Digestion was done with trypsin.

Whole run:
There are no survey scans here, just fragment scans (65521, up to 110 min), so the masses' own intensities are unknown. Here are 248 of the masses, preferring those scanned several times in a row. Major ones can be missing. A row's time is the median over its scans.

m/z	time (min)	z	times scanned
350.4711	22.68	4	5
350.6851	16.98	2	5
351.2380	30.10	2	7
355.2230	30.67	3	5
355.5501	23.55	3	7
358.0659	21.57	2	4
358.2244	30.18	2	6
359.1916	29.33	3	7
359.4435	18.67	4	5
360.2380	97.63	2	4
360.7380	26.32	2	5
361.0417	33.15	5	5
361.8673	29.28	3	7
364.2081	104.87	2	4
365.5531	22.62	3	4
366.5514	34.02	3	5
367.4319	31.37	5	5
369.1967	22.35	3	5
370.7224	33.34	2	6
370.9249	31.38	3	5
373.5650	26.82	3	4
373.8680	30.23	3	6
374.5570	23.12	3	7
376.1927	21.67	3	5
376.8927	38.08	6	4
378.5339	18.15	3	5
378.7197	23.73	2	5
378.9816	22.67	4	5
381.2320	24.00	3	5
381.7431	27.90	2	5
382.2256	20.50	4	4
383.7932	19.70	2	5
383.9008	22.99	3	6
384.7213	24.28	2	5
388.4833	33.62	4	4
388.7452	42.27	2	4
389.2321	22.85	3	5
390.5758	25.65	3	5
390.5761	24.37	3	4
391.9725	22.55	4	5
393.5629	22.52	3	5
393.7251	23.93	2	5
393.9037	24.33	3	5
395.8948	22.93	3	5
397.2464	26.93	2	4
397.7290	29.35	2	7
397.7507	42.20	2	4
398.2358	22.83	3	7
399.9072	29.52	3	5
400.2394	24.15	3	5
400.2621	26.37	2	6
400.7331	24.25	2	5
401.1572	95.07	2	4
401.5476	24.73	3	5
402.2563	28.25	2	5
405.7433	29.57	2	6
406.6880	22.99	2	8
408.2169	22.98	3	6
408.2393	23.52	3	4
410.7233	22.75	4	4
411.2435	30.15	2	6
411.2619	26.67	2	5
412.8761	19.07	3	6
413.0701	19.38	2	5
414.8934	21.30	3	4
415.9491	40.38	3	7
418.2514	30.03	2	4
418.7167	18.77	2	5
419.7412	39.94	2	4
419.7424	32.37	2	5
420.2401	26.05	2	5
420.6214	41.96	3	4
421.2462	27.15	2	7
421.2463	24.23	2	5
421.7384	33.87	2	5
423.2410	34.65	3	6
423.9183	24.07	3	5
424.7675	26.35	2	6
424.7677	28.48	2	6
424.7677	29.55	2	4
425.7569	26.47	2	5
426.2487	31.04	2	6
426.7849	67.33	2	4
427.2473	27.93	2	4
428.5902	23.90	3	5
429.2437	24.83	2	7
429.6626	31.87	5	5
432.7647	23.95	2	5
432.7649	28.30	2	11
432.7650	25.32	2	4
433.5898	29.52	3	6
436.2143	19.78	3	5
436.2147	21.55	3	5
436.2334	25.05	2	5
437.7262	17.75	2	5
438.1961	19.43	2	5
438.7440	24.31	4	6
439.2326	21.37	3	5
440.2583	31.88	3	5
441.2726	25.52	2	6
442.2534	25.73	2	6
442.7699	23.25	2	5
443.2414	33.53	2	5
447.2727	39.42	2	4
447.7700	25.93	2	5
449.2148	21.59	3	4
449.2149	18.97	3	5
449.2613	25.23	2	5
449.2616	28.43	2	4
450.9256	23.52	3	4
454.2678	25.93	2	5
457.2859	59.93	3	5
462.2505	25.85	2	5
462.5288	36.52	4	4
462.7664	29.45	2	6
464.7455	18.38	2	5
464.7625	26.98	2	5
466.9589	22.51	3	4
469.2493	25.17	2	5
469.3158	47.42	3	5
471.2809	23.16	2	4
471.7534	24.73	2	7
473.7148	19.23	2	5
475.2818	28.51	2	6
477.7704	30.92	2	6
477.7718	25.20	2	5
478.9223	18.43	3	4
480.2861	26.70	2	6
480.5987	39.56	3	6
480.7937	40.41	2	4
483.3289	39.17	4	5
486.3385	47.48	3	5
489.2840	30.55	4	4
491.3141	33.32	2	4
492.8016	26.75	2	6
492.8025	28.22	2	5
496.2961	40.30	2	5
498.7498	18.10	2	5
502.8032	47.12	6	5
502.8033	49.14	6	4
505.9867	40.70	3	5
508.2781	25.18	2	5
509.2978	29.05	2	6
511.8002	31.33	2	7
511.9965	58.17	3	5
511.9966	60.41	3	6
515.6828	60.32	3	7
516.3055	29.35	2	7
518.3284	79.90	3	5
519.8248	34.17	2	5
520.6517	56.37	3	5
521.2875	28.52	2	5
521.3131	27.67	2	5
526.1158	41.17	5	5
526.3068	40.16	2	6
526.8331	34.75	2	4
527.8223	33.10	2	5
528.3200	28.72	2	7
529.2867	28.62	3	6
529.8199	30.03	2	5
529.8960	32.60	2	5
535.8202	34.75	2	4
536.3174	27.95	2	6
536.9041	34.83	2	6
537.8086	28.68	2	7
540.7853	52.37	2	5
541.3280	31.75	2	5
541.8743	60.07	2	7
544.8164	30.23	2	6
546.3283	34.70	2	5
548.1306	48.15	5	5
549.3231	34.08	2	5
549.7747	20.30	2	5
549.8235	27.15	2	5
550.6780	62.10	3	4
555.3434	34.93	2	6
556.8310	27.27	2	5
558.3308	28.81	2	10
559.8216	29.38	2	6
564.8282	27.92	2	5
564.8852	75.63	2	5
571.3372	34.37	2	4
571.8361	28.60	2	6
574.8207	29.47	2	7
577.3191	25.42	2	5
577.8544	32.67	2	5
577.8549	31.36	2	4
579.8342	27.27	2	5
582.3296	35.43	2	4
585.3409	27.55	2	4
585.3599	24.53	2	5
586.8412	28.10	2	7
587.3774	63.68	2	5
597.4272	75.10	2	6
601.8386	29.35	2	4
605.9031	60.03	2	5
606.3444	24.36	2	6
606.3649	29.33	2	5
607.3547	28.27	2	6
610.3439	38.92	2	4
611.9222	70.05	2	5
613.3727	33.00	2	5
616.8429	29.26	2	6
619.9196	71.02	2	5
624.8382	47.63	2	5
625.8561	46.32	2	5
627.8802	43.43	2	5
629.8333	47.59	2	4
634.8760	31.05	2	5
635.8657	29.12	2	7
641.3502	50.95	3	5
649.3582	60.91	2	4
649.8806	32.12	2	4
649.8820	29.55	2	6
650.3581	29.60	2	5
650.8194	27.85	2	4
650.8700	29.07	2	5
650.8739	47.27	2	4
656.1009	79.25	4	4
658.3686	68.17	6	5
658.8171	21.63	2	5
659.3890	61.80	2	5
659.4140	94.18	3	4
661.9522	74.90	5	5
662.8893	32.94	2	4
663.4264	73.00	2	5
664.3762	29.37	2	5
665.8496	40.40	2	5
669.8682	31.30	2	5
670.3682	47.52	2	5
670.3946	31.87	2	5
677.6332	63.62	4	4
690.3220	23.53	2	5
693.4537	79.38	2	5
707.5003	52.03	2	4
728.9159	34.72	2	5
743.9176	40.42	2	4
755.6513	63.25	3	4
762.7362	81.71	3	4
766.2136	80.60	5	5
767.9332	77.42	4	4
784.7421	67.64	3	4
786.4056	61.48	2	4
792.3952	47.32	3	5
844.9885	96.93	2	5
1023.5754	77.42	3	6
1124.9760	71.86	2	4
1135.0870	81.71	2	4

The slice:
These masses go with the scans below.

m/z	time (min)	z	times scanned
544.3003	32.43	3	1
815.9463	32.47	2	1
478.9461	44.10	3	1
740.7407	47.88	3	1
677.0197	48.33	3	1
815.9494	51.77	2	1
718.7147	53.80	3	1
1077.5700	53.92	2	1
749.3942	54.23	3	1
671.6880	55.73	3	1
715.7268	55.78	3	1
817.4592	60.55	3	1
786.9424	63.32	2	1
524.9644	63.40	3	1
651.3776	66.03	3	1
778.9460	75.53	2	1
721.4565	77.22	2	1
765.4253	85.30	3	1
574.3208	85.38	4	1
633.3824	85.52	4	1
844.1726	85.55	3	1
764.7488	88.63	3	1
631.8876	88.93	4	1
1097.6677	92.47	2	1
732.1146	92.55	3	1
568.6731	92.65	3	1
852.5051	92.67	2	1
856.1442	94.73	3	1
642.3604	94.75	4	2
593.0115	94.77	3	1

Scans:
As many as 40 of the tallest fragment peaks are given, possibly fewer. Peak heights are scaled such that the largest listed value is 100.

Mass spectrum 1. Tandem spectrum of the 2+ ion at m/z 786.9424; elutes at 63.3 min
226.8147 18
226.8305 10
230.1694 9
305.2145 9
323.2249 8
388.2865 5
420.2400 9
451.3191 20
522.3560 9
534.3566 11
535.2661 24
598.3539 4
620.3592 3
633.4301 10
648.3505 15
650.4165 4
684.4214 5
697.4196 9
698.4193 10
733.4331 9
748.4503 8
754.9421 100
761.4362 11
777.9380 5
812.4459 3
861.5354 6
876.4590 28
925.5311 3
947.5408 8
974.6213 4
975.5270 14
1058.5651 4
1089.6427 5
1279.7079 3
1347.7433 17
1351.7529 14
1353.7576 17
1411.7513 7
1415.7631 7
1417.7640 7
Match: [TMTpro]-DDIIDVM[Oxidation]K[TMTpro]
Est. probability: 0.99
Runners-up: none in contention
Explained peaks: intact tag 305.2145, b(1) 420.2400, y(1) 451.3191, y(2)-CH4SO 534.3566, b(2) 535.2661, y(2) 598.3539, a(3) 620.3592, b(3) 648.3505, y(3) 697.4196, y(4)-CH4SO 748.4503, prec-CH4SO²⁺ 754.9421, b(4) 761.4362, prec-H2O²⁺ 777.9380, y(4) 812.4459, y(5)-CH4SO 861.5354, b(5) 876.4590, y(5) 925.5311, y(6)-CH4SO 974.6213, b(6) 975.5270, b(7)-CH4SO 1058.5651, y(7)-CH4SO 1089.6427

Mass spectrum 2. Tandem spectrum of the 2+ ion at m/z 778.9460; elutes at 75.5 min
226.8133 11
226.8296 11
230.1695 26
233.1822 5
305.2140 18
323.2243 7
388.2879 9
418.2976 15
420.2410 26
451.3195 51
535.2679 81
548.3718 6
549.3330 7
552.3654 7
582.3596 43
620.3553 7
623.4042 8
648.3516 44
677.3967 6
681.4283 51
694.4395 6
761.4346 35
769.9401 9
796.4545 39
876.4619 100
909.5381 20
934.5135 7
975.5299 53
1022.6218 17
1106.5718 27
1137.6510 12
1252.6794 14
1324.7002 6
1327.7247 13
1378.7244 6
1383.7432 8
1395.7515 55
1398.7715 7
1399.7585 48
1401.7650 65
Relative to scan 1, the neutral mass is about 15.99 Da lighter. Recurring here: that scan's b(1), b(2), b(3), b(4), b(5), b(6) and y(1). Shifted by that mass: that scan's y(2) to 582.3596, y(3) to 681.4283, y(4) to 796.4545, y(5) to 909.5381.
Match: [TMTpro]-DDIIDVMK[TMTpro]
Est. probability: 0.99
Runners-up: none in contention
Explained peaks: intact tag 305.2140, b(1) 420.2410, y(1) 451.3195, b(2) 535.2679, y(2) 582.3596, a(3) 620.3553, b(3) 648.3516, y(3) 681.4283, b(4) 761.4346, prec-H2O²⁺ 769.9401, y(4) 796.4545, b(5) 876.4619, y(5) 909.5381, b(6) 975.5299, y(6) 1022.6218, b(7) 1106.5718, y(7) 1137.6510

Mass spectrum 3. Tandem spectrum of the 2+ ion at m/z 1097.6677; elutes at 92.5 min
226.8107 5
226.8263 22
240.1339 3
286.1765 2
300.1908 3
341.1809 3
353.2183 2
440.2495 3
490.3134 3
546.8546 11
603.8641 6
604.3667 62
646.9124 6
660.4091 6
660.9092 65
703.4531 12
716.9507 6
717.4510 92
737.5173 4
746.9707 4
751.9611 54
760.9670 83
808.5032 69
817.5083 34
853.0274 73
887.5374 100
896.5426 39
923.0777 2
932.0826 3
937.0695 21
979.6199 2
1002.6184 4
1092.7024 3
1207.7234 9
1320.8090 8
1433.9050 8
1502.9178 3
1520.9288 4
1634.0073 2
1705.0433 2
Match: [TMTpro]-K[TMTpro]NQLDLISLASVLAT
Est. probability: 0.99
Runners-up: none in contention
Explained peaks: y(3)-H2O 286.1765, int. SVL 300.1908, b(7)²⁺ 717.4510, b(1) 737.5173, b(8)-H2O²⁺ 751.9611, b(8)²⁺ 760.9670, b(9)-H2O²⁺ 808.5032, b(9)²⁺ 817.5083, b(10)²⁺ 853.0274, b(11)-H2O²⁺ 887.5374, b(11)²⁺ 896.5426, b(12)-H2O²⁺ 937.0695, b(3) 979.6199, b(13)²⁺ 1002.6184, b(4) 1092.7024, b(5) 1207.7234, b(6) 1320.8090, b(7) 1433.9050, b(8)-H2O 1502.9178, b(8) 1520.9288, b(9) 1634.0073, b(10) 1705.0433

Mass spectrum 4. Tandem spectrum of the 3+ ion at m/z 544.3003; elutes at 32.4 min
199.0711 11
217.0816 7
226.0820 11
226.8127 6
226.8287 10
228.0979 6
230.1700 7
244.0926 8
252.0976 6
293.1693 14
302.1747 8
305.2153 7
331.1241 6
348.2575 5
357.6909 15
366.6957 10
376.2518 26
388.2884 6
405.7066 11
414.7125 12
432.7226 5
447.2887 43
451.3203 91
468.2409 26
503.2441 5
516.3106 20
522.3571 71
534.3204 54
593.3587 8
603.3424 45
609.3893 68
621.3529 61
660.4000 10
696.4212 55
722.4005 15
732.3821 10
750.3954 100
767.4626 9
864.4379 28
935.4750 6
Match: [TMTpro]-AASSENASSAK[TMTpro]
Est. probability: 0.99
Runners-up: none in contention
Explained peaks: int. SE-H2O 199.0711, int. SE 217.0816, int. EN-H2O 226.0820, int. EN 244.0926, intact tag 305.2153, int. SEN 331.1241, a(1) 348.2575, b(1) 376.2518, b(2) 447.2887, y(1) 451.3203, b(3)-H2O 516.3106, y(2) 522.3571, b(3) 534.3204, a(4) 593.3587, b(4)-H2O 603.3424, y(3) 609.3893, b(4) 621.3529, y(4) 696.4212, a(5) 722.4005, b(5)-H2O 732.3821, b(5) 750.3954, y(5) 767.4626, b(6) 864.4379, b(7) 935.4750

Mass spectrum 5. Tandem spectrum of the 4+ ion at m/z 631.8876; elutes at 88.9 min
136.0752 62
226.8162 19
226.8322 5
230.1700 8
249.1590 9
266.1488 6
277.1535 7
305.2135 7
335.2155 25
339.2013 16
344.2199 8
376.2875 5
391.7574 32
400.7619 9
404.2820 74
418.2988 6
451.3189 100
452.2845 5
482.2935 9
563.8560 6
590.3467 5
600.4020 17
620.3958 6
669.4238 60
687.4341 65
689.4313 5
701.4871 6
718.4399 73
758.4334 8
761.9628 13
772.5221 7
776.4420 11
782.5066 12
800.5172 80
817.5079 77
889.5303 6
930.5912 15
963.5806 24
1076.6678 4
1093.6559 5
Match: [TMTpro]-LDGVSLLPWLQDK[TMTpro]K[TMTpro]
Est. probability: 0.98
Runners-up: none in contention
Explained peaks: intact tag 305.2135, b(1) 418.2988, y(1) 451.3189, y(4)²⁺ 563.8560, b(3) 590.3467, y(5)²⁺ 620.3958, b(5)-H2O 758.4334, y(7)²⁺ 761.9628, b(5) 776.4420, b(6) 889.5303

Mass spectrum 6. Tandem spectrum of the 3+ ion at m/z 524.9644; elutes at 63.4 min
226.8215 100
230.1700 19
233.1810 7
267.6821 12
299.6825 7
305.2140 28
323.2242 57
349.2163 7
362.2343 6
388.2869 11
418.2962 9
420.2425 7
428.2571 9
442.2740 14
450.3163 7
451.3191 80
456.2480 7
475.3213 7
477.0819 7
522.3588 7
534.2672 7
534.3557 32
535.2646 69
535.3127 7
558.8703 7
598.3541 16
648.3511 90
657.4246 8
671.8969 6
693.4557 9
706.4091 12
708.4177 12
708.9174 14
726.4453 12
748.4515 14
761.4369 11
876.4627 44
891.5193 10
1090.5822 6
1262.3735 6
Same neutral mass as scan 1, in a different charge state and at about the same time. Shared peaks include that scan's b(1), b(2), b(3), b(4), b(5), y(1) and y(2).
Match: [TMTpro]-DDIIDVM[Oxidation]K[TMTpro]
Est. probability: 0.99
Runners-up: none in contention
Explained peaks: y(2)-CH4SO²⁺ 267.6821, y(2)²⁺ 299.6825, intact tag 305.2140, y(3)²⁺ 349.2163, b(1) 420.2425, y(1) 451.3191, y(2)-CH4SO 534.3557, b(2) 535.2646, y(2) 598.3541, b(3) 648.3511, y(4)-CH4SO 748.4515, b(4) 761.4369, b(5) 876.4627

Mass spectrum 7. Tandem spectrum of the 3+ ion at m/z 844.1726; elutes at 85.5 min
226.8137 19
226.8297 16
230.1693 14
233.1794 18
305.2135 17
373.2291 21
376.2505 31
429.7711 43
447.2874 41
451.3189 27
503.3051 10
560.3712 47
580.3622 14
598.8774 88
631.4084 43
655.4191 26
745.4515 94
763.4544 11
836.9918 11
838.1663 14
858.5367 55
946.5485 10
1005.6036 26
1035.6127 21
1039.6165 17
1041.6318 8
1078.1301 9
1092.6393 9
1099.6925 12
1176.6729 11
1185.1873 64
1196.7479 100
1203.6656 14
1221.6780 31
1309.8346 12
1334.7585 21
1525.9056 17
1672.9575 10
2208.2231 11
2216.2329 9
Match: [TMTpro]-AALANLFSELPSK[TMTpro]EK[TMTpro]
Est. probability: 0.50
Runners-up: [TMTpro]-AALANIFSELPSK[TMTpro]EK[TMTpro] (0.50)
Explained peaks, assuming the first: intact tag 305.2135, b(1) 376.2505, b(2) 447.2874, y(1) 451.3189, b(3) 560.3712, y(2) 580.3622, y(5)²⁺ 598.8774, b(4) 631.4084, y(6)²⁺ 655.4191, b(5) 745.4515, y(8)²⁺ 763.4544, y(9)²⁺ 836.9918, prec-H2O³⁺ 838.1663, b(6) 858.5367, b(7) 1005.6036, y(14)²⁺ 1078.1301, b(8) 1092.6393, y(4) 1099.6925, y(5) 1196.7479, b(9)-H2O 1203.6656, b(9) 1221.6780, y(6) 1309.8346, b(10) 1334.7585, y(8) 1525.9056

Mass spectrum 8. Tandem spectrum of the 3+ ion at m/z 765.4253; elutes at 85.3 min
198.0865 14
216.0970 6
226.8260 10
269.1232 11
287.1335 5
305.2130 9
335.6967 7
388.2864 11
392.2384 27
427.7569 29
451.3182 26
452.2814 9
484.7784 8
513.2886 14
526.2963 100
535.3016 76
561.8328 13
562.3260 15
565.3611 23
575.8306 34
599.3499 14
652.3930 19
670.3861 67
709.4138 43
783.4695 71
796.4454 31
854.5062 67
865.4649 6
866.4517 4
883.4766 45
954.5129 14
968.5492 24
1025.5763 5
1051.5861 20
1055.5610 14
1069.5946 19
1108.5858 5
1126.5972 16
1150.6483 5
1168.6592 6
Match: [TMTpro]-FFALANTVATASSGSNK[TMTpro]
Est. probability: 0.99
Runners-up: none in contention
Explained peaks: int. NT-H2O 198.0865, int. NT 216.0970, int. ANT-H2O 269.1232, int. ANT 287.1335, intact tag 305.2130, y(1) 451.3182, b(1) 452.2814, y(2) 565.3611, b(2) 599.3499, y(3) 652.3930, b(3) 670.3861, y(4) 709.4138, b(4) 783.4695, y(5) 796.4454, b(5) 854.5062, y(6)-H2O 865.4649, y(6)-NH3 866.4517, y(6) 883.4766, y(7) 954.5129, b(6) 968.5492, b(7)-H2O 1051.5861, y(8) 1055.5610, b(7) 1069.5946, y(9)-H2O 1108.5858, y(9) 1126.5972, b(8)-H2O 1150.6483, b(8) 1168.6592

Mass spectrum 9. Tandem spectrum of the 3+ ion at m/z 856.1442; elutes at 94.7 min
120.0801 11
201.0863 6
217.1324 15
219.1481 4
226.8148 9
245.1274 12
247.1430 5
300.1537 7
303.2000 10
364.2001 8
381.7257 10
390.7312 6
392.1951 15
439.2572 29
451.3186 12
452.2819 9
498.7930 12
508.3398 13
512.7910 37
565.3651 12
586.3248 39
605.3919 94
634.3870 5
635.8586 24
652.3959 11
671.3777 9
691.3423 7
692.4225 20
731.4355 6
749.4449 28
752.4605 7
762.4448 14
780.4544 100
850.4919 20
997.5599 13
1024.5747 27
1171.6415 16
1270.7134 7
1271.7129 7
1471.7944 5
Match: [TMTpro]-FLSQPFFVAEVFTGSPGK[TMTpro]
Est. probability: 0.99
Runners-up: none in contention
Explained peaks: immonium F 120.0801, int. AE 201.0863, int. PF-CO 217.1324, int. FV-CO 219.1481, int. PF 245.1274, int. FV 247.1430, int. VAE 300.1537, y(3)²⁺ 303.2000, int. PFF 392.1951, y(1) 451.3186, b(1) 452.2819, y(2) 508.3398, b(2) 565.3651, y(3) 605.3919, b(3)-H2O 634.3870, b(3) 652.3959, int. PFFVAE 691.3423, y(4) 692.4225, y(5)-H2O 731.4355, y(5) 749.4449, a(4) 752.4605, b(4)-H2O 762.4448, b(4) 780.4544, y(6) 850.4919, y(7) 997.5599, b(6) 1024.5747, b(7) 1171.6415, b(8) 1270.7134, b(8) iso1 1271.7129

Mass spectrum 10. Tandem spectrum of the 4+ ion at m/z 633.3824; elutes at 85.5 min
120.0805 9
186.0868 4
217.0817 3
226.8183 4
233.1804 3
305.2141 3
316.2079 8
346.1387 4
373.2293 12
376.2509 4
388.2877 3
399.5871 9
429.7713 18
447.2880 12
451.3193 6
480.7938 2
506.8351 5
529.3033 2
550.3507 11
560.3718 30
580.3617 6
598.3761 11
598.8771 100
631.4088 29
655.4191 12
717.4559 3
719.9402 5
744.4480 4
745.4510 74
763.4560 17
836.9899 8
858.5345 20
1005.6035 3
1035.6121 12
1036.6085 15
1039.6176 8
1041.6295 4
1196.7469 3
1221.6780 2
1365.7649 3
Match: [TMTpro]-AALANLFSELPSK[TMTpro]EK[TMTpro]
Est. probability: 0.50
Runners-up: [TMTpro]-AALANIFSELPSK[TMTpro]EK[TMTpro] (0.50)
Explained peaks, assuming the first: immonium F 120.0805, int. AN 186.0868, int. SE 217.0817, intact tag 305.2141, b(1) 376.2509, y(5)³⁺ 399.5871, b(2) 447.2880, y(1) 451.3193, y(3)²⁺ 506.8351, y(4)²⁺ 550.3507, b(3) 560.3718, y(2) 580.3617, y(5)²⁺ 598.8771, b(4) 631.4088, y(6)²⁺ 655.4191, a(5) 717.4559, y(7)²⁺ 719.9402, b(5) 745.4510, y(8)²⁺ 763.4560, y(9)²⁺ 836.9899, b(6) 858.5345, b(7) 1005.6035, y(5) 1196.7469, b(9) 1221.6780

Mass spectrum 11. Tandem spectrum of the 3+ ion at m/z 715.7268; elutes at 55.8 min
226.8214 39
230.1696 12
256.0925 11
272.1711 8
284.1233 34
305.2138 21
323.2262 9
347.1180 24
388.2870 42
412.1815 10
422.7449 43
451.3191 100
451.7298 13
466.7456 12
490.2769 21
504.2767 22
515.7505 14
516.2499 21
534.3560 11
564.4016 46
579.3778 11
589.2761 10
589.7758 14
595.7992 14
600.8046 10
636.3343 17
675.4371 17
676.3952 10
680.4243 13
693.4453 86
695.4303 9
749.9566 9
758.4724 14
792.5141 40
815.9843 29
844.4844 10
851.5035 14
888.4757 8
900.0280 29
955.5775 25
Match: SSGDPADQK[TMTpro]YVELK[TMTpro]
Est. probability: 0.99
Runners-up: none in contention
Explained peaks: int. DPA 284.1233, intact tag 305.2138, b(4) 347.1180, int. PADQ 412.1815, y(1) 451.3191, y(2) 564.4016, b(9)²⁺ 595.7992, y(3)-H2O 675.4371, int. DQK[TMTpro] 676.3952, y(3) 693.4453, y(7)-NH3²⁺ 749.9566, y(7)²⁺ 758.4724, y(4) 792.5141, y(8)²⁺ 815.9843, int. PADQK[TMTpro] 844.4844, y(9)²⁺ 851.5035, y(10)²⁺ 900.0280, y(5) 955.5775

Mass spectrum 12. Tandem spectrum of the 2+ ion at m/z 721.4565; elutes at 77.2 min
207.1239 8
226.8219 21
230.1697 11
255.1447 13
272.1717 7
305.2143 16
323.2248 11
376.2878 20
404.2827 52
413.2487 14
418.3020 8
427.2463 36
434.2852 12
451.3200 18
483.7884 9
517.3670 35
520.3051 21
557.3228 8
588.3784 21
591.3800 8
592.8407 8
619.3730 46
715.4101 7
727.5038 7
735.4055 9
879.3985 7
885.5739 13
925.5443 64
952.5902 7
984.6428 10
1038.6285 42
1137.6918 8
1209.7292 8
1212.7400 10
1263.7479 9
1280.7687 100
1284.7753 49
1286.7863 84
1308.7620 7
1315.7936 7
Match: [TMTpro]-VLPLTGVVSPR
Est. probability: 0.99
Runners-up: none in contention
Explained peaks: y(2)-NH3 255.1447, y(2) 272.1717, intact tag 305.2143, a(1) 376.2878, b(1) 404.2827, b(2) 517.3670, y(7) 715.4101, b(4) 727.5038, b(6) 885.5739, y(9) 925.5443, b(7) 984.6428, y(10) 1038.6285

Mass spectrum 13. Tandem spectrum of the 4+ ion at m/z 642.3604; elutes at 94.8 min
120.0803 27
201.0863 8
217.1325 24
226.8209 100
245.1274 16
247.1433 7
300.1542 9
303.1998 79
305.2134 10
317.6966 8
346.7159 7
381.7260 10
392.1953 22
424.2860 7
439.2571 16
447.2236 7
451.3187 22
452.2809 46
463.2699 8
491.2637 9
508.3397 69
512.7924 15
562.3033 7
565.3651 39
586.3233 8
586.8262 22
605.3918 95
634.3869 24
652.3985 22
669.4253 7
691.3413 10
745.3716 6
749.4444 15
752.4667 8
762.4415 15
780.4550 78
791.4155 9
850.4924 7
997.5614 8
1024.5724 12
The same neutral mass as scan 9, in a different charge state and at about the same time. Shared peaks include scan 9's b(6), y(1), y(2), y(3), y(3)²⁺, y(5), y(6) and y(7).
Match: [TMTpro]-FLSQPFFVAEVFTGSPGK[TMTpro]
Est. probability: 0.99
Runners-up: none in contention
Explained peaks: immonium F 120.0803, int. AE 201.0863, int. PF-CO 217.1325, int. PF 245.1274, int. FV 247.1433, int. VAE 300.1542, y(3)²⁺ 303.1998, intact tag 305.2134, y(4)²⁺ 346.7159, int. PFF 392.1953, a(1) 424.2860, int. FVAE 447.2236, y(1) 451.3187, b(1) 452.2809, int. PFFV 491.2637, y(2) 508.3397, int. PFFVA 562.3033, b(2) 565.3651, y(3) 605.3918, b(3)-H2O 634.3869, b(3) 652.3985, int. PFFVAE 691.3413, y(5) 749.4444, b(4)-H2O 762.4415, b(4) 780.4550, y(6) 850.4924, y(7) 997.5614, b(6) 1024.5724

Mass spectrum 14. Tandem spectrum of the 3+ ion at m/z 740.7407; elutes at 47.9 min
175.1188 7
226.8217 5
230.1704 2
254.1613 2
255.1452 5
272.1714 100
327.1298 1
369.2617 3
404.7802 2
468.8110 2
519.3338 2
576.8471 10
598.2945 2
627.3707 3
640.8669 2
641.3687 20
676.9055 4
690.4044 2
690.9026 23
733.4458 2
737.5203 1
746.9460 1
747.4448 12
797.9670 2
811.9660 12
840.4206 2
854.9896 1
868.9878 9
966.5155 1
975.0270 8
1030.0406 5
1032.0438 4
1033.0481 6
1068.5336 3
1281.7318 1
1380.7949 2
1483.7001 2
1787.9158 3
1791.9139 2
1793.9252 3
Match: [TMTpro]-K[TMTpro]AQTDEVLENPDPR
Est. probability: 0.99
Runners-up: none in contention
Explained peaks: y(1) 175.1188, y(2)-H2O 254.1613, y(2)-NH3 255.1452, y(2) 272.1714, int. NPD 327.1298, b(1)²⁺ 369.2617, b(2)²⁺ 404.7802, b(3)²⁺ 468.8110, b(4)²⁺ 519.3338, b(5)²⁺ 576.8471, y(5) 598.2945, b(6)²⁺ 641.3687, b(7)²⁺ 690.9026, b(1) 737.5203, b(8)²⁺ 747.4448, b(9)²⁺ 811.9660, y(7) 840.4206, b(10)²⁺ 868.9878, b(12)-NH3²⁺ 966.5155, b(12)²⁺ 975.0270, y(9) 1068.5336, b(6) 1281.7318, b(7) 1380.7949, y(13) 1483.7001

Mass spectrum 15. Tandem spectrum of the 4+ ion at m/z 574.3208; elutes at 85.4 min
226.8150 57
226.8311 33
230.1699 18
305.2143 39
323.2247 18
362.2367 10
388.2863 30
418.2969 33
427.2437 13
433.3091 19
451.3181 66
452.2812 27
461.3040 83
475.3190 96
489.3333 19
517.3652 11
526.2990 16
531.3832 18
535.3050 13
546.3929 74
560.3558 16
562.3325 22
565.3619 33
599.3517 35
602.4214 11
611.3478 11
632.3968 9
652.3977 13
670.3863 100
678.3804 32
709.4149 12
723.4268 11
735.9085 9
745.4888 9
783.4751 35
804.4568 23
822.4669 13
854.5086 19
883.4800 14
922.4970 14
The same neutral mass as scan 8, in a different charge state and at about the same time. The peaks in common include scan 8's b(3), b(4), b(5), y(1), y(2), y(3), y(4) and y(6).
Match: [TMTpro]-FFALANTVATASSGSNK[TMTpro]
Est. probability: 0.99
Runners-up: none in contention
Explained peaks: intact tag 305.2143, y(1)-H2O 433.3091, y(1) 451.3181, b(1) 452.2812, y(2) 565.3619, b(2) 599.3517, y(3) 652.3977, b(3) 670.3863, y(4) 709.4149, b(4) 783.4751, b(5) 854.5086, y(6) 883.4800

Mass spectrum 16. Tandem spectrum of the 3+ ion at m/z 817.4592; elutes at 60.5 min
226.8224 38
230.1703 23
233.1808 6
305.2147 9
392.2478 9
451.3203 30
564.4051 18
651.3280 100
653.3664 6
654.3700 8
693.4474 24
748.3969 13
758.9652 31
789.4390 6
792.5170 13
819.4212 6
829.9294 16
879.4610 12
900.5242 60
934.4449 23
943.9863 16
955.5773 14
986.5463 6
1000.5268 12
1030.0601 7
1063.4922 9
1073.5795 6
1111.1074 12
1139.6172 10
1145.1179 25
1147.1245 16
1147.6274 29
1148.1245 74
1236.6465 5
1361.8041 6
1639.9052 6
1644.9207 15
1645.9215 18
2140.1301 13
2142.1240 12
Against scan 11, this peptide measures about 305.20 Da heavier. Recurring here: scan 11's y(1), y(2), y(3), y(4) and y(5). Moved by the same mass, divided by the ion's charge: that scan's b(9)²⁺ to 748.3969.
Match: [TMTpro]-SSGDPADQ[Deamidated]K[TMTpro]YVELK[TMTpro]
Est. probability: 0.99
Runners-up: none in contention
Explained peaks: intact tag 305.2147, b(1) 392.2478, y(1) 451.3203, y(2) 564.4051, b(4) 651.3280, y(3) 693.4474, b(9)²⁺ 748.3969, y(7)²⁺ 758.9652, y(4) 792.5170, b(6) 819.4212, b(10)²⁺ 829.9294, b(11)²⁺ 879.4610, y(10)²⁺ 900.5242, b(7) 934.4449, b(12)²⁺ 943.9863, y(5) 955.5773, y(12)²⁺ 986.5463, b(13)²⁺ 1000.5268, y(13)²⁺ 1030.0601, b(8) 1063.4922

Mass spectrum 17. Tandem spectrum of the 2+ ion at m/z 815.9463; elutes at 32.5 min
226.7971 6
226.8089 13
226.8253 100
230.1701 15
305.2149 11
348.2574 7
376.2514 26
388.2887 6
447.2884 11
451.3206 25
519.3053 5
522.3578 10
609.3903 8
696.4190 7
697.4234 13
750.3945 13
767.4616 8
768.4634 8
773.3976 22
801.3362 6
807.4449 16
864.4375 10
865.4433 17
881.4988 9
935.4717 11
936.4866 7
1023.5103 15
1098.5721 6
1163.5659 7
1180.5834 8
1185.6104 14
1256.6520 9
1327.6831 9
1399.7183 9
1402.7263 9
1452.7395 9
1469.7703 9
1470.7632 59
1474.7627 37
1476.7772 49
Same neutral mass as scan 4, in a different charge state and at about the same time. Recurring here: scan 4's b(5), b(6), b(7), y(1), y(2), y(3), y(4) and y(5).
Match: [TMTpro]-AASSENASSAK[TMTpro]
Est. probability: 0.99
Runners-up: none in contention
Explained peaks: intact tag 305.2149, a(1) 348.2574, b(1) 376.2514, b(2) 447.2884, y(1) 451.3206, y(2) 522.3578, y(3) 609.3903, y(4) 696.4190, b(5) 750.3945, y(5) 767.4616, prec-NH3²⁺ 807.4449, b(6) 864.4375, y(6) 881.4988, b(7) 935.4717, b(10) 1180.5834

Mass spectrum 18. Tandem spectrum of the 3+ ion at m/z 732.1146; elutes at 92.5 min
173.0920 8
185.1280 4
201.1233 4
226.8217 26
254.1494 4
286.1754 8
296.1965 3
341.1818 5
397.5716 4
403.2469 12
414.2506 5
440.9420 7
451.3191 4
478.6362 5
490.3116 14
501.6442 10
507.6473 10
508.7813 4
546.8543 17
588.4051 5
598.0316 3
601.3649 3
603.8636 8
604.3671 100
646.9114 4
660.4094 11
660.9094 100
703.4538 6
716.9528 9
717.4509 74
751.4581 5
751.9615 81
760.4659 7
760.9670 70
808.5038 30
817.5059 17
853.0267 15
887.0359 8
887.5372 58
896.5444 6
Same neutral mass as scan 3, in a different charge state and at about the same time. Recurring here: that scan's b(7)²⁺, b(8)²⁺, b(9)²⁺, b(10)²⁺ and b(11)²⁺.
Match: [TMTpro]-K[TMTpro]NQLDLISLASVLAT
Est. probability: 0.99
Runners-up: none in contention
Explained peaks: y(2)-H2O 173.0920, int. LA 185.1280, int. IS 201.1233, y(3)-H2O 286.1754, b(3)²⁺ 490.3116, b(4)²⁺ 546.8543, b(5)²⁺ 604.3671, b(6)²⁺ 660.9094, b(7)²⁺ 717.4509, b(8)-H2O²⁺ 751.9615, b(8)²⁺ 760.9670, b(9)-H2O²⁺ 808.5038, b(9)²⁺ 817.5059, b(10)²⁺ 853.0267, b(11)-H2O²⁺ 887.5372, b(11)²⁺ 896.5444

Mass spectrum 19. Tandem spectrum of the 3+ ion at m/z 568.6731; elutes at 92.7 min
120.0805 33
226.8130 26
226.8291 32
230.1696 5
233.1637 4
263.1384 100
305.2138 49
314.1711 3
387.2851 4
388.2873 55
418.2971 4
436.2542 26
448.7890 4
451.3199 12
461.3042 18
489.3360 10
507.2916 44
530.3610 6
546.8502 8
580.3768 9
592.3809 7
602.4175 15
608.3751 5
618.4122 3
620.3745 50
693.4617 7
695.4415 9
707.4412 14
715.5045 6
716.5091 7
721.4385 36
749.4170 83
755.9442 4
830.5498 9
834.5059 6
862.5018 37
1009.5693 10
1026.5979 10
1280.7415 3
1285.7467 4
Match: [TMTpro]-MALELFK[TMTpro]PF
Est. probability: 0.99
Runners-up: none in contention
Explained peaks: immonium F 120.0805, y(2) 263.1384, intact tag 305.2138, int. ALE 314.1711, b(1) 436.2542, b(2) 507.2916, int. K[TMTpro]P 530.3610, int. FK[TMTpro] 580.3768, a(3) 592.3809, b(3) 620.3745, int. LFK[TMTpro] 693.4617, y(3) 695.4415, b(7)²⁺ 721.4385, b(4) 749.4170, a(5) 834.5059, b(5) 862.5018, b(6) 1009.5693

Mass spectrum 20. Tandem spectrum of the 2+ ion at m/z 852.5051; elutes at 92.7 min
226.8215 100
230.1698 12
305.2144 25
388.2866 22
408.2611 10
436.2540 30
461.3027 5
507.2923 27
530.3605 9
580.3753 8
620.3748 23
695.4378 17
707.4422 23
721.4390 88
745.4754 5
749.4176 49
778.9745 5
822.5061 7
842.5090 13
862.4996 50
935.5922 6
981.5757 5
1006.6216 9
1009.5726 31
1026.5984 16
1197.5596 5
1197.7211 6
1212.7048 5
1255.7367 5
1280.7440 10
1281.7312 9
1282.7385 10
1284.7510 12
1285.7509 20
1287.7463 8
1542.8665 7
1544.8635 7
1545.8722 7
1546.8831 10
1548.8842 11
Same neutral mass as scan 19, in a different charge state and at about the same time. Shared peaks include that scan's b(1), b(2), b(3), b(4), b(5), b(6), b(7)²⁺ and y(3).
Match: [TMTpro]-MALELFK[TMTpro]PF
Est. probability: 0.99
Runners-up: none in contention
Explained peaks: intact tag 305.2144, a(1) 408.2611, b(1) 436.2540, b(2) 507.2923, int. K[TMTpro]P 530.3605, int. FK[TMTpro] 580.3753, b(3) 620.3748, y(3) 695.4378, b(7)²⁺ 721.4390, b(4) 749.4176, int. ELFK[TMTpro] 822.5061, y(4) 842.5090, b(5) 862.4996, a(6) 981.5757, b(6) 1009.5726, y(7) 1197.7211

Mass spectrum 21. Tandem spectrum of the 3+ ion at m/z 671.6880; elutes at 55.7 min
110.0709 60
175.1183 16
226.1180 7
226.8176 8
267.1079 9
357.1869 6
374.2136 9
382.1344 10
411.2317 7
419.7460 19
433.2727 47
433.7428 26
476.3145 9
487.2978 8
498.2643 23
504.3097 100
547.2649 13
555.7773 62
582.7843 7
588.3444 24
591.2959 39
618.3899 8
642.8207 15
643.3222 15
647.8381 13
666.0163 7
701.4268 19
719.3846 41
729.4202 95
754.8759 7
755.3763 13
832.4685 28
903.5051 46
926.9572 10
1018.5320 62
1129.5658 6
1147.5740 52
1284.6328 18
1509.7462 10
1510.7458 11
Match: [TMTpro]-QAPQHEDALMTLAQR
Est. probability: 0.99
Runners-up: none in contention
Explained peaks: immonium H 110.0709, y(1) 175.1183, int. PQ 226.1180, int. HE 267.1079, y(3)-NH3 357.1869, y(3) 374.2136, int. HED 382.1344, b(1) 433.2727, b(5)²⁺ 433.7428, a(2) 476.3145, y(4) 487.2978, b(6)²⁺ 498.2643, b(2) 504.3097, b(7)-NH3²⁺ 547.2649, b(7)²⁺ 555.7773, b(8)-NH3²⁺ 582.7843, y(5) 588.3444, b(8)²⁺ 591.2959, y(11)²⁺ 642.8207, y(11)²⁺ iso1 643.3222, b(9)²⁺ 647.8381, prec-NH3³⁺ 666.0163, a(4) 701.4268, y(6) 719.3846, b(4) 729.4202, b(11)-H2O²⁺ 754.8759, y(13)²⁺ 755.3763, y(7) 832.4685, y(8) 903.5051, y(9) 1018.5320, y(10)-H2O 1129.5658, y(10) 1147.5740, y(11) 1284.6328, y(13) 1509.7462, y(13) iso1 1510.7458

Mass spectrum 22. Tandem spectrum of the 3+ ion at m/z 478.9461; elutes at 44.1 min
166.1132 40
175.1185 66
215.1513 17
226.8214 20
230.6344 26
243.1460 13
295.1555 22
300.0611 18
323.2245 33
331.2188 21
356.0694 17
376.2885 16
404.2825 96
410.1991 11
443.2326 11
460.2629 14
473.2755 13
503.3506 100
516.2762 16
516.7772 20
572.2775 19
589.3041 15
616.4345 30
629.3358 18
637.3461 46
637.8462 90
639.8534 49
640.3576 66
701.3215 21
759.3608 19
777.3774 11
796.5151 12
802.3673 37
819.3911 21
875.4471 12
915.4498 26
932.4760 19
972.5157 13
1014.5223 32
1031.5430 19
Match: [TMTpro]-VVLTEEERR
Est. probability: 0.99
Runners-up: none in contention
Explained peaks: y(2)²⁺ 166.1132, y(1) 175.1185, y(3)²⁺ 230.6344, y(4)²⁺ 295.1555, y(2) 331.2188, a(1) 376.2885, b(1) 404.2825, y(6)²⁺ 410.1991, y(3)-NH3 443.2326, y(3) 460.2629, b(2) 503.3506, y(8)²⁺ 516.2762, y(8)²⁺ iso1 516.7772, y(4)-NH3 572.2775, y(4) 589.3041, b(3) 616.4345, y(5)-NH3 701.3215, y(6)-NH3 802.3673, y(6) 819.3911, y(7)-NH3 915.4498, y(7) 932.4760, y(8)-NH3 1014.5223, y(8) 1031.5430

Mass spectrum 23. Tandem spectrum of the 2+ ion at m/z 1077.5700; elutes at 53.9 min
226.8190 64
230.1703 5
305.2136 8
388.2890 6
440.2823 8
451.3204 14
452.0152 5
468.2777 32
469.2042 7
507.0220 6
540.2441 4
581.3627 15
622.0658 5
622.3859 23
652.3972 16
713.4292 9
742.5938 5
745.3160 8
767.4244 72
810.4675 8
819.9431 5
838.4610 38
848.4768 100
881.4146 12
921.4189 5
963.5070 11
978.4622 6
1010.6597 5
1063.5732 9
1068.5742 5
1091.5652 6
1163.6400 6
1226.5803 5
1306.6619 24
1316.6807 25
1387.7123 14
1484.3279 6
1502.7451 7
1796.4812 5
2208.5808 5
Match: [TMTpro]-YLADAPQQDPEGNK[TMTpro]
Est. probability: 0.99
Runners-up: none in contention
Explained peaks: intact tag 305.2136, a(1) 440.2823, y(1) 451.3204, b(1) 468.2777, int. PQQD 469.2042, b(2) 581.3627, y(3) 622.3859, b(3) 652.3972, b(4) 767.4244, a(5) 810.4675, b(5) 838.4610, y(5) 848.4768, y(6) 963.5070, b(7) 1063.5732, prec-H2O²⁺ 1068.5742, y(7) 1091.5652, b(9) 1306.6619, y(9) 1316.6807, y(10) 1387.7123, y(11) 1502.7451

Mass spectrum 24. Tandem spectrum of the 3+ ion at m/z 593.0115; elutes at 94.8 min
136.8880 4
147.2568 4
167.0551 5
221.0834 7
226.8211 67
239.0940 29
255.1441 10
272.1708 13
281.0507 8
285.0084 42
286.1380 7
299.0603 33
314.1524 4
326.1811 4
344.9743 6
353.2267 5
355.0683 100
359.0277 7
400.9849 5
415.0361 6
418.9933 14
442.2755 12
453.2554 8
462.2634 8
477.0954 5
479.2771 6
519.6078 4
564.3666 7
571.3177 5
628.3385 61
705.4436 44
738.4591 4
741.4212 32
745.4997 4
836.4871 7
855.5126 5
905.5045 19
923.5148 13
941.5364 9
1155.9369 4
Match: [TMTpro]-SSLLMSLLGEVAPR
Est. probability: 0.99
Runners-up: none in contention
Explained peaks: y(2)-NH3 255.1441, y(2) 272.1708, int. GEV 286.1380, y(3)-NH3 326.1811, y(4) 442.2755, y(9)-H2O²⁺ 462.2634, b(2) 479.2771, a(3) 564.3666, y(5) 571.3177, y(6) 628.3385, b(4) 705.4436, y(7) 741.4212, b(5) 836.4871, b(6)-H2O 905.5045, b(6) 923.5148, y(9) 941.5364

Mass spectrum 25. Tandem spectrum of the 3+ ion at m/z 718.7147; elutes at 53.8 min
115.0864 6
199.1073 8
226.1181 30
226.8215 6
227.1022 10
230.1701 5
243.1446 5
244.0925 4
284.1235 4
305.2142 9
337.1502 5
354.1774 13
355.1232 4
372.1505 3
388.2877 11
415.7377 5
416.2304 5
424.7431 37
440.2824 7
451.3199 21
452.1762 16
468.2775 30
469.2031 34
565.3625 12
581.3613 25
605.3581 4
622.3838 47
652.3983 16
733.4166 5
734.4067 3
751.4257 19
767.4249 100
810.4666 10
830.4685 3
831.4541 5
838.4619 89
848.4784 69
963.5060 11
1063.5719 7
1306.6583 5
Same neutral mass as scan 23, at another charge and at about the same time. Recurring here: that scan's b(4), b(5), b(7), b(9), y(1), y(3), y(5) and y(6).
Match: [TMTpro]-YLADAPQQDPEGNK[TMTpro]
Est. probability: 0.99
Runners-up: none in contention
Explained peaks: int. PE-CO 199.1073, int. PQ 226.1181, int. PE 227.1022, int. QD 244.0925, int. DAP 284.1235, intact tag 305.2142, int. PQQ 354.1774, int. QQD 372.1505, y(5)-H2O²⁺ 415.7377, y(5)-NH3²⁺ 416.2304, y(5)²⁺ 424.7431, a(1) 440.2824, y(1) 451.3199, b(1) 468.2775, int. PQQD 469.2031, y(2) 565.3625, b(2) 581.3613, y(3)-NH3 605.3581, y(3) 622.3838, b(3) 652.3983, y(4)-H2O 733.4166, y(4)-NH3 734.4067, y(4) 751.4257, b(4) 767.4249, a(5) 810.4666, y(5)-H2O 830.4685, y(5)-NH3 831.4541, b(5) 838.4619, y(5) 848.4784, y(6) 963.5060, b(7) 1063.5719, b(9) 1306.6583

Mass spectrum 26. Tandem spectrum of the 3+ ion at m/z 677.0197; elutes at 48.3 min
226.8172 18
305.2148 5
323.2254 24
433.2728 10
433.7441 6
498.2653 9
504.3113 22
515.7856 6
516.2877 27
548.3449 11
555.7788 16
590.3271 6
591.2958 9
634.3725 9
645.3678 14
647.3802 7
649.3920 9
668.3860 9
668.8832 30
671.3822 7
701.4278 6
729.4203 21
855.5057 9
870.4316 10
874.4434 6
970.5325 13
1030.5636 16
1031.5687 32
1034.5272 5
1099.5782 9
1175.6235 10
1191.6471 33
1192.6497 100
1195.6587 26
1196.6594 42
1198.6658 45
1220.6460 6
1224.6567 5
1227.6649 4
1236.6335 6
Relative to scan 21, this peptide measures about 16.00 Da heavier. The peaks in common include that scan's b(1), b(2), b(4), b(5)²⁺, b(6)²⁺, b(7)²⁺ and b(8)²⁺. Shifted by that mass: scan 21's y(9) to 1034.5272.
Match: [TMTpro]-QAPQHEDALM[Oxidation]TLAQR
Est. probability: 0.90
Runners-up: none in contention
Explained peaks: intact tag 305.2148, b(1) 433.2728, b(5)²⁺ 433.7441, b(6)²⁺ 498.2653, b(2) 504.3113, b(7)²⁺ 555.7788, b(8)²⁺ 591.2958, y(6)-CH4SO 671.3822, a(4) 701.4278, b(4) 729.4203, y(8)-CH4SO 855.5057, y(9)-CH4SO 970.5325, y(9) 1034.5272, y(10)-CH4SO 1099.5782, y(11)-CH4SO 1236.6335

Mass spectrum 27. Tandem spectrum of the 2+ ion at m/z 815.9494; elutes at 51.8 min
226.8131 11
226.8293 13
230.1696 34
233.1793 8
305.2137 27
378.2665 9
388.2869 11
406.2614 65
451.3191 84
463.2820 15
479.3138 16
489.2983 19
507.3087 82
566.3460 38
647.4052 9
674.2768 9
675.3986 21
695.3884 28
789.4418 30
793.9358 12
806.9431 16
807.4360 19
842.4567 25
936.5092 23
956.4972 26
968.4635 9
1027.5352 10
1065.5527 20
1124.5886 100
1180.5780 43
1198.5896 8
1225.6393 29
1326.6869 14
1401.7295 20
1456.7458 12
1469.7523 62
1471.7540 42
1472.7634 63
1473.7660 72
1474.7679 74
Match: [TMTpro]-TTPANFEDK[TMTpro]
Est. probability: 0.99
Runners-up: none in contention
Explained peaks: intact tag 305.2137, a(1) 378.2665, b(1) 406.2614, y(1) 451.3191, a(2) 479.3138, b(2)-H2O 489.2983, b(2) 507.3087, y(2) 566.3460, a(4) 647.4052, int. PANFED 674.2768, b(4) 675.3986, y(3) 695.3884, b(5) 789.4418, prec-H2O²⁺ 806.9431, prec-NH3²⁺ 807.4360, y(4) 842.4567, b(6) 936.5092, y(5) 956.4972, y(6) 1027.5352, b(7) 1065.5527, y(7) 1124.5886, b(8) 1180.5780, y(8) 1225.6393

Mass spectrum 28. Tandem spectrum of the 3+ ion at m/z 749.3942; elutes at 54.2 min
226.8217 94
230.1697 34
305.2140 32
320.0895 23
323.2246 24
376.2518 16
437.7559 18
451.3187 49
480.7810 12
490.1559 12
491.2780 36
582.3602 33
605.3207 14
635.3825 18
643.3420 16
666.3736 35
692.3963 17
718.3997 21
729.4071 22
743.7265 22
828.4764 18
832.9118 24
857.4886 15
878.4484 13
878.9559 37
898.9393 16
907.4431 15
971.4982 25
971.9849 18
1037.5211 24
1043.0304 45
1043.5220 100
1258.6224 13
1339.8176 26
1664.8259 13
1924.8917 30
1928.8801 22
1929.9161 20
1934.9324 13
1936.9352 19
Match: [TMTpro]-ADNIRNPAESYEMK[TMTpro]
Est. probability: 0.99
Runners-up: none in contention
Explained peaks: intact tag 305.2140, b(1) 376.2518, b(5)²⁺ 437.7559, y(1) 451.3187, b(2) 491.2780, y(2) 582.3602, b(3) 605.3207, b(9)²⁺ 643.3420, b(4) 718.3997, prec-NH3³⁺ 743.7265, b(12)²⁺ 832.9118, b(5)-NH3 857.4886, y(12)²⁺ 878.4484, y(8) 1258.6224, b(12) 1664.8259

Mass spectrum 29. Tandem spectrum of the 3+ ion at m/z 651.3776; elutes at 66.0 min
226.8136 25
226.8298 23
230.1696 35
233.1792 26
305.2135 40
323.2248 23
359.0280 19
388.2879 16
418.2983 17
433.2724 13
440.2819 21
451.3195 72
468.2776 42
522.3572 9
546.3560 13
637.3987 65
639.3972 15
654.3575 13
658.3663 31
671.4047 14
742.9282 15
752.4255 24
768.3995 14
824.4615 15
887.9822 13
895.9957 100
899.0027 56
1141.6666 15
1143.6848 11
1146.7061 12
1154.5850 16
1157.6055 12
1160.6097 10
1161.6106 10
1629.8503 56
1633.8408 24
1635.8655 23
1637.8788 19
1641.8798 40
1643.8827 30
Match: [TMTpro]-YWNK[TMTpro]DWK[TMTpro]
Est. probability: 0.99
Runners-up: none in contention
Explained peaks: intact tag 305.2135, a(1) 440.2819, y(1) 451.3195, b(1) 468.2776, y(2) 637.3987, b(2) 654.3575, b(5)²⁺ 658.3663, y(6)²⁺ 742.9282, y(3) 752.4255, b(3) 768.3995

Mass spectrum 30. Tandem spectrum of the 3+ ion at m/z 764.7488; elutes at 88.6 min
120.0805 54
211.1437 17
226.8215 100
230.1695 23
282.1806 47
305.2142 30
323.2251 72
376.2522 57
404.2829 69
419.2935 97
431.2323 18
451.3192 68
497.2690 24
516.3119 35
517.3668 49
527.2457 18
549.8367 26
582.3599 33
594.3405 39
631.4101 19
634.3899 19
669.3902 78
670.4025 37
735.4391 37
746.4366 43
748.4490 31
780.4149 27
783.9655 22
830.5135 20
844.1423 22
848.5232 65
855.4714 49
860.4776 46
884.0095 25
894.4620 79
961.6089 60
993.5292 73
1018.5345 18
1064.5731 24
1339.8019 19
Match: [TMTpro]-STTWNVPALYWSMK[TMTpro]
Est. probability: 0.99
Runners-up: none in contention
Explained peaks: int. PAL 282.1806, intact tag 305.2142, y(1) 451.3192, y(2) 582.3599, b(3) 594.3405, y(3) 669.3902, b(4) 780.4149, y(4) 855.4714, b(5) 894.4620, b(6) 993.5292, y(5) 1018.5345

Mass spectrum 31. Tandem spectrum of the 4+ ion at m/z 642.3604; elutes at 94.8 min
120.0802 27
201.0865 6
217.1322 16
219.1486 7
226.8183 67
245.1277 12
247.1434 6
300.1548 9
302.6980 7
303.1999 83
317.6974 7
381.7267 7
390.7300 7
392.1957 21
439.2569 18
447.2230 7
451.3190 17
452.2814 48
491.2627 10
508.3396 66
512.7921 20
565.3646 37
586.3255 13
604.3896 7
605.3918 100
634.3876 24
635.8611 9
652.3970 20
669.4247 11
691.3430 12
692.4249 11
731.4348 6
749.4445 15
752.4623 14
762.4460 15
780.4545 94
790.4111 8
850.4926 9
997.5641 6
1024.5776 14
Same precursor as scan 13 and at about the same time. Shared peaks include scan 13's b(6), y(1), y(2), y(3), y(3)²⁺, y(5), y(6) and y(7).
Match: [TMTpro]-FLSQPFFVAEVFTGSPGK[TMTpro]
Est. probability: 0.99
Runners-up: none in contention
Explained peaks: immonium F 120.0802, int. AE 201.0865, int. PF-CO 217.1322, int. FV-CO 219.1486, int. PF 245.1277, int. FV 247.1434, int. VAE 300.1548, y(3)²⁺ 303.1999, int. PFF 392.1957, int. FVAE 447.2230, y(1) 451.3190, b(1) 452.2814, int. PFFV 491.2627, y(2) 508.3396, b(2) 565.3646, y(3) 605.3918, b(3)-H2O 634.3876, b(3) 652.3970, int. PFFVAE 691.3430, y(4) 692.4249, y(5)-H2O 731.4348, y(5) 749.4445, a(4) 752.4623, b(4)-H2O 762.4460, b(4) 780.4545, y(6) 850.4926, y(7) 997.5641, b(6) 1024.5776

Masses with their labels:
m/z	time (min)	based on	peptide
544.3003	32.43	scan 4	[TMTpro]-AASSENASSAK[TMTpro]
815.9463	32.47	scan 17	[TMTpro]-AASSENASSAK[TMTpro]
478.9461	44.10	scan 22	[TMTpro]-VVLTEEERR
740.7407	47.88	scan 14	[TMTpro]-K[TMTpro]AQTDEVLENPDPR
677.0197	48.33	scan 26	[TMTpro]-QAPQHEDALM[Oxidation]TLAQR
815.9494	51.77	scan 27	[TMTpro]-TTPANFEDK[TMTpro]
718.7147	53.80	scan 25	[TMTpro]-YLADAPQQDPEGNK[TMTpro]
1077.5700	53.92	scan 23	[TMTpro]-YLADAPQQDPEGNK[TMTpro]
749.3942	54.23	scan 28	[TMTpro]-ADNIRNPAESYEMK[TMTpro]
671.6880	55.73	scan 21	[TMTpro]-QAPQHEDALMTLAQR
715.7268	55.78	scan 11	SSGDPADQK[TMTpro]YVELK[TMTpro]
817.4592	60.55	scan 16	[TMTpro]-SSGDPADQ[Deamidated]K[TMTpro]YVELK[TMTpro]
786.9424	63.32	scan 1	[TMTpro]-DDIIDVM[Oxidation]K[TMTpro]
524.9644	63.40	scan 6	[TMTpro]-DDIIDVM[Oxidation]K[TMTpro]
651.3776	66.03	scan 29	[TMTpro]-YWNK[TMTpro]DWK[TMTpro]
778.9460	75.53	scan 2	[TMTpro]-DDIIDVMK[TMTpro]
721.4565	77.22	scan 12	[TMTpro]-VLPLTGVVSPR
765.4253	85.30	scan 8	[TMTpro]-FFALANTVATASSGSNK[TMTpro]
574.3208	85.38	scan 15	[TMTpro]-FFALANTVATASSGSNK[TMTpro]
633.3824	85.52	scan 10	[TMTpro]-AALANLFSELPSK[TMTpro]EK[TMTpro] (I or L uncertain)
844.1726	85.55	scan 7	[TMTpro]-AALANLFSELPSK[TMTpro]EK[TMTpro] (I or L uncertain)
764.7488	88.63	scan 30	[TMTpro]-STTWNVPALYWSMK[TMTpro]
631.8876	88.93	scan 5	[TMTpro]-LDGVSLLPWLQDK[TMTpro]K[TMTpro]
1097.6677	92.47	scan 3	[TMTpro]-K[TMTpro]NQLDLISLASVLAT
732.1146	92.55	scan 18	[TMTpro]-K[TMTpro]NQLDLISLASVLAT
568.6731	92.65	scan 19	[TMTpro]-MALELFK[TMTpro]PF
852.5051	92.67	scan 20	[TMTpro]-MALELFK[TMTpro]PF
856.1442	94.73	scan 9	[TMTpro]-FLSQPFFVAEVFTGSPGK[TMTpro]
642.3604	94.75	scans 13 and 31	[TMTpro]-FLSQPFFVAEVFTGSPGK[TMTpro]
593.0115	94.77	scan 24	[TMTpro]-SSLLMSLLGEVAPR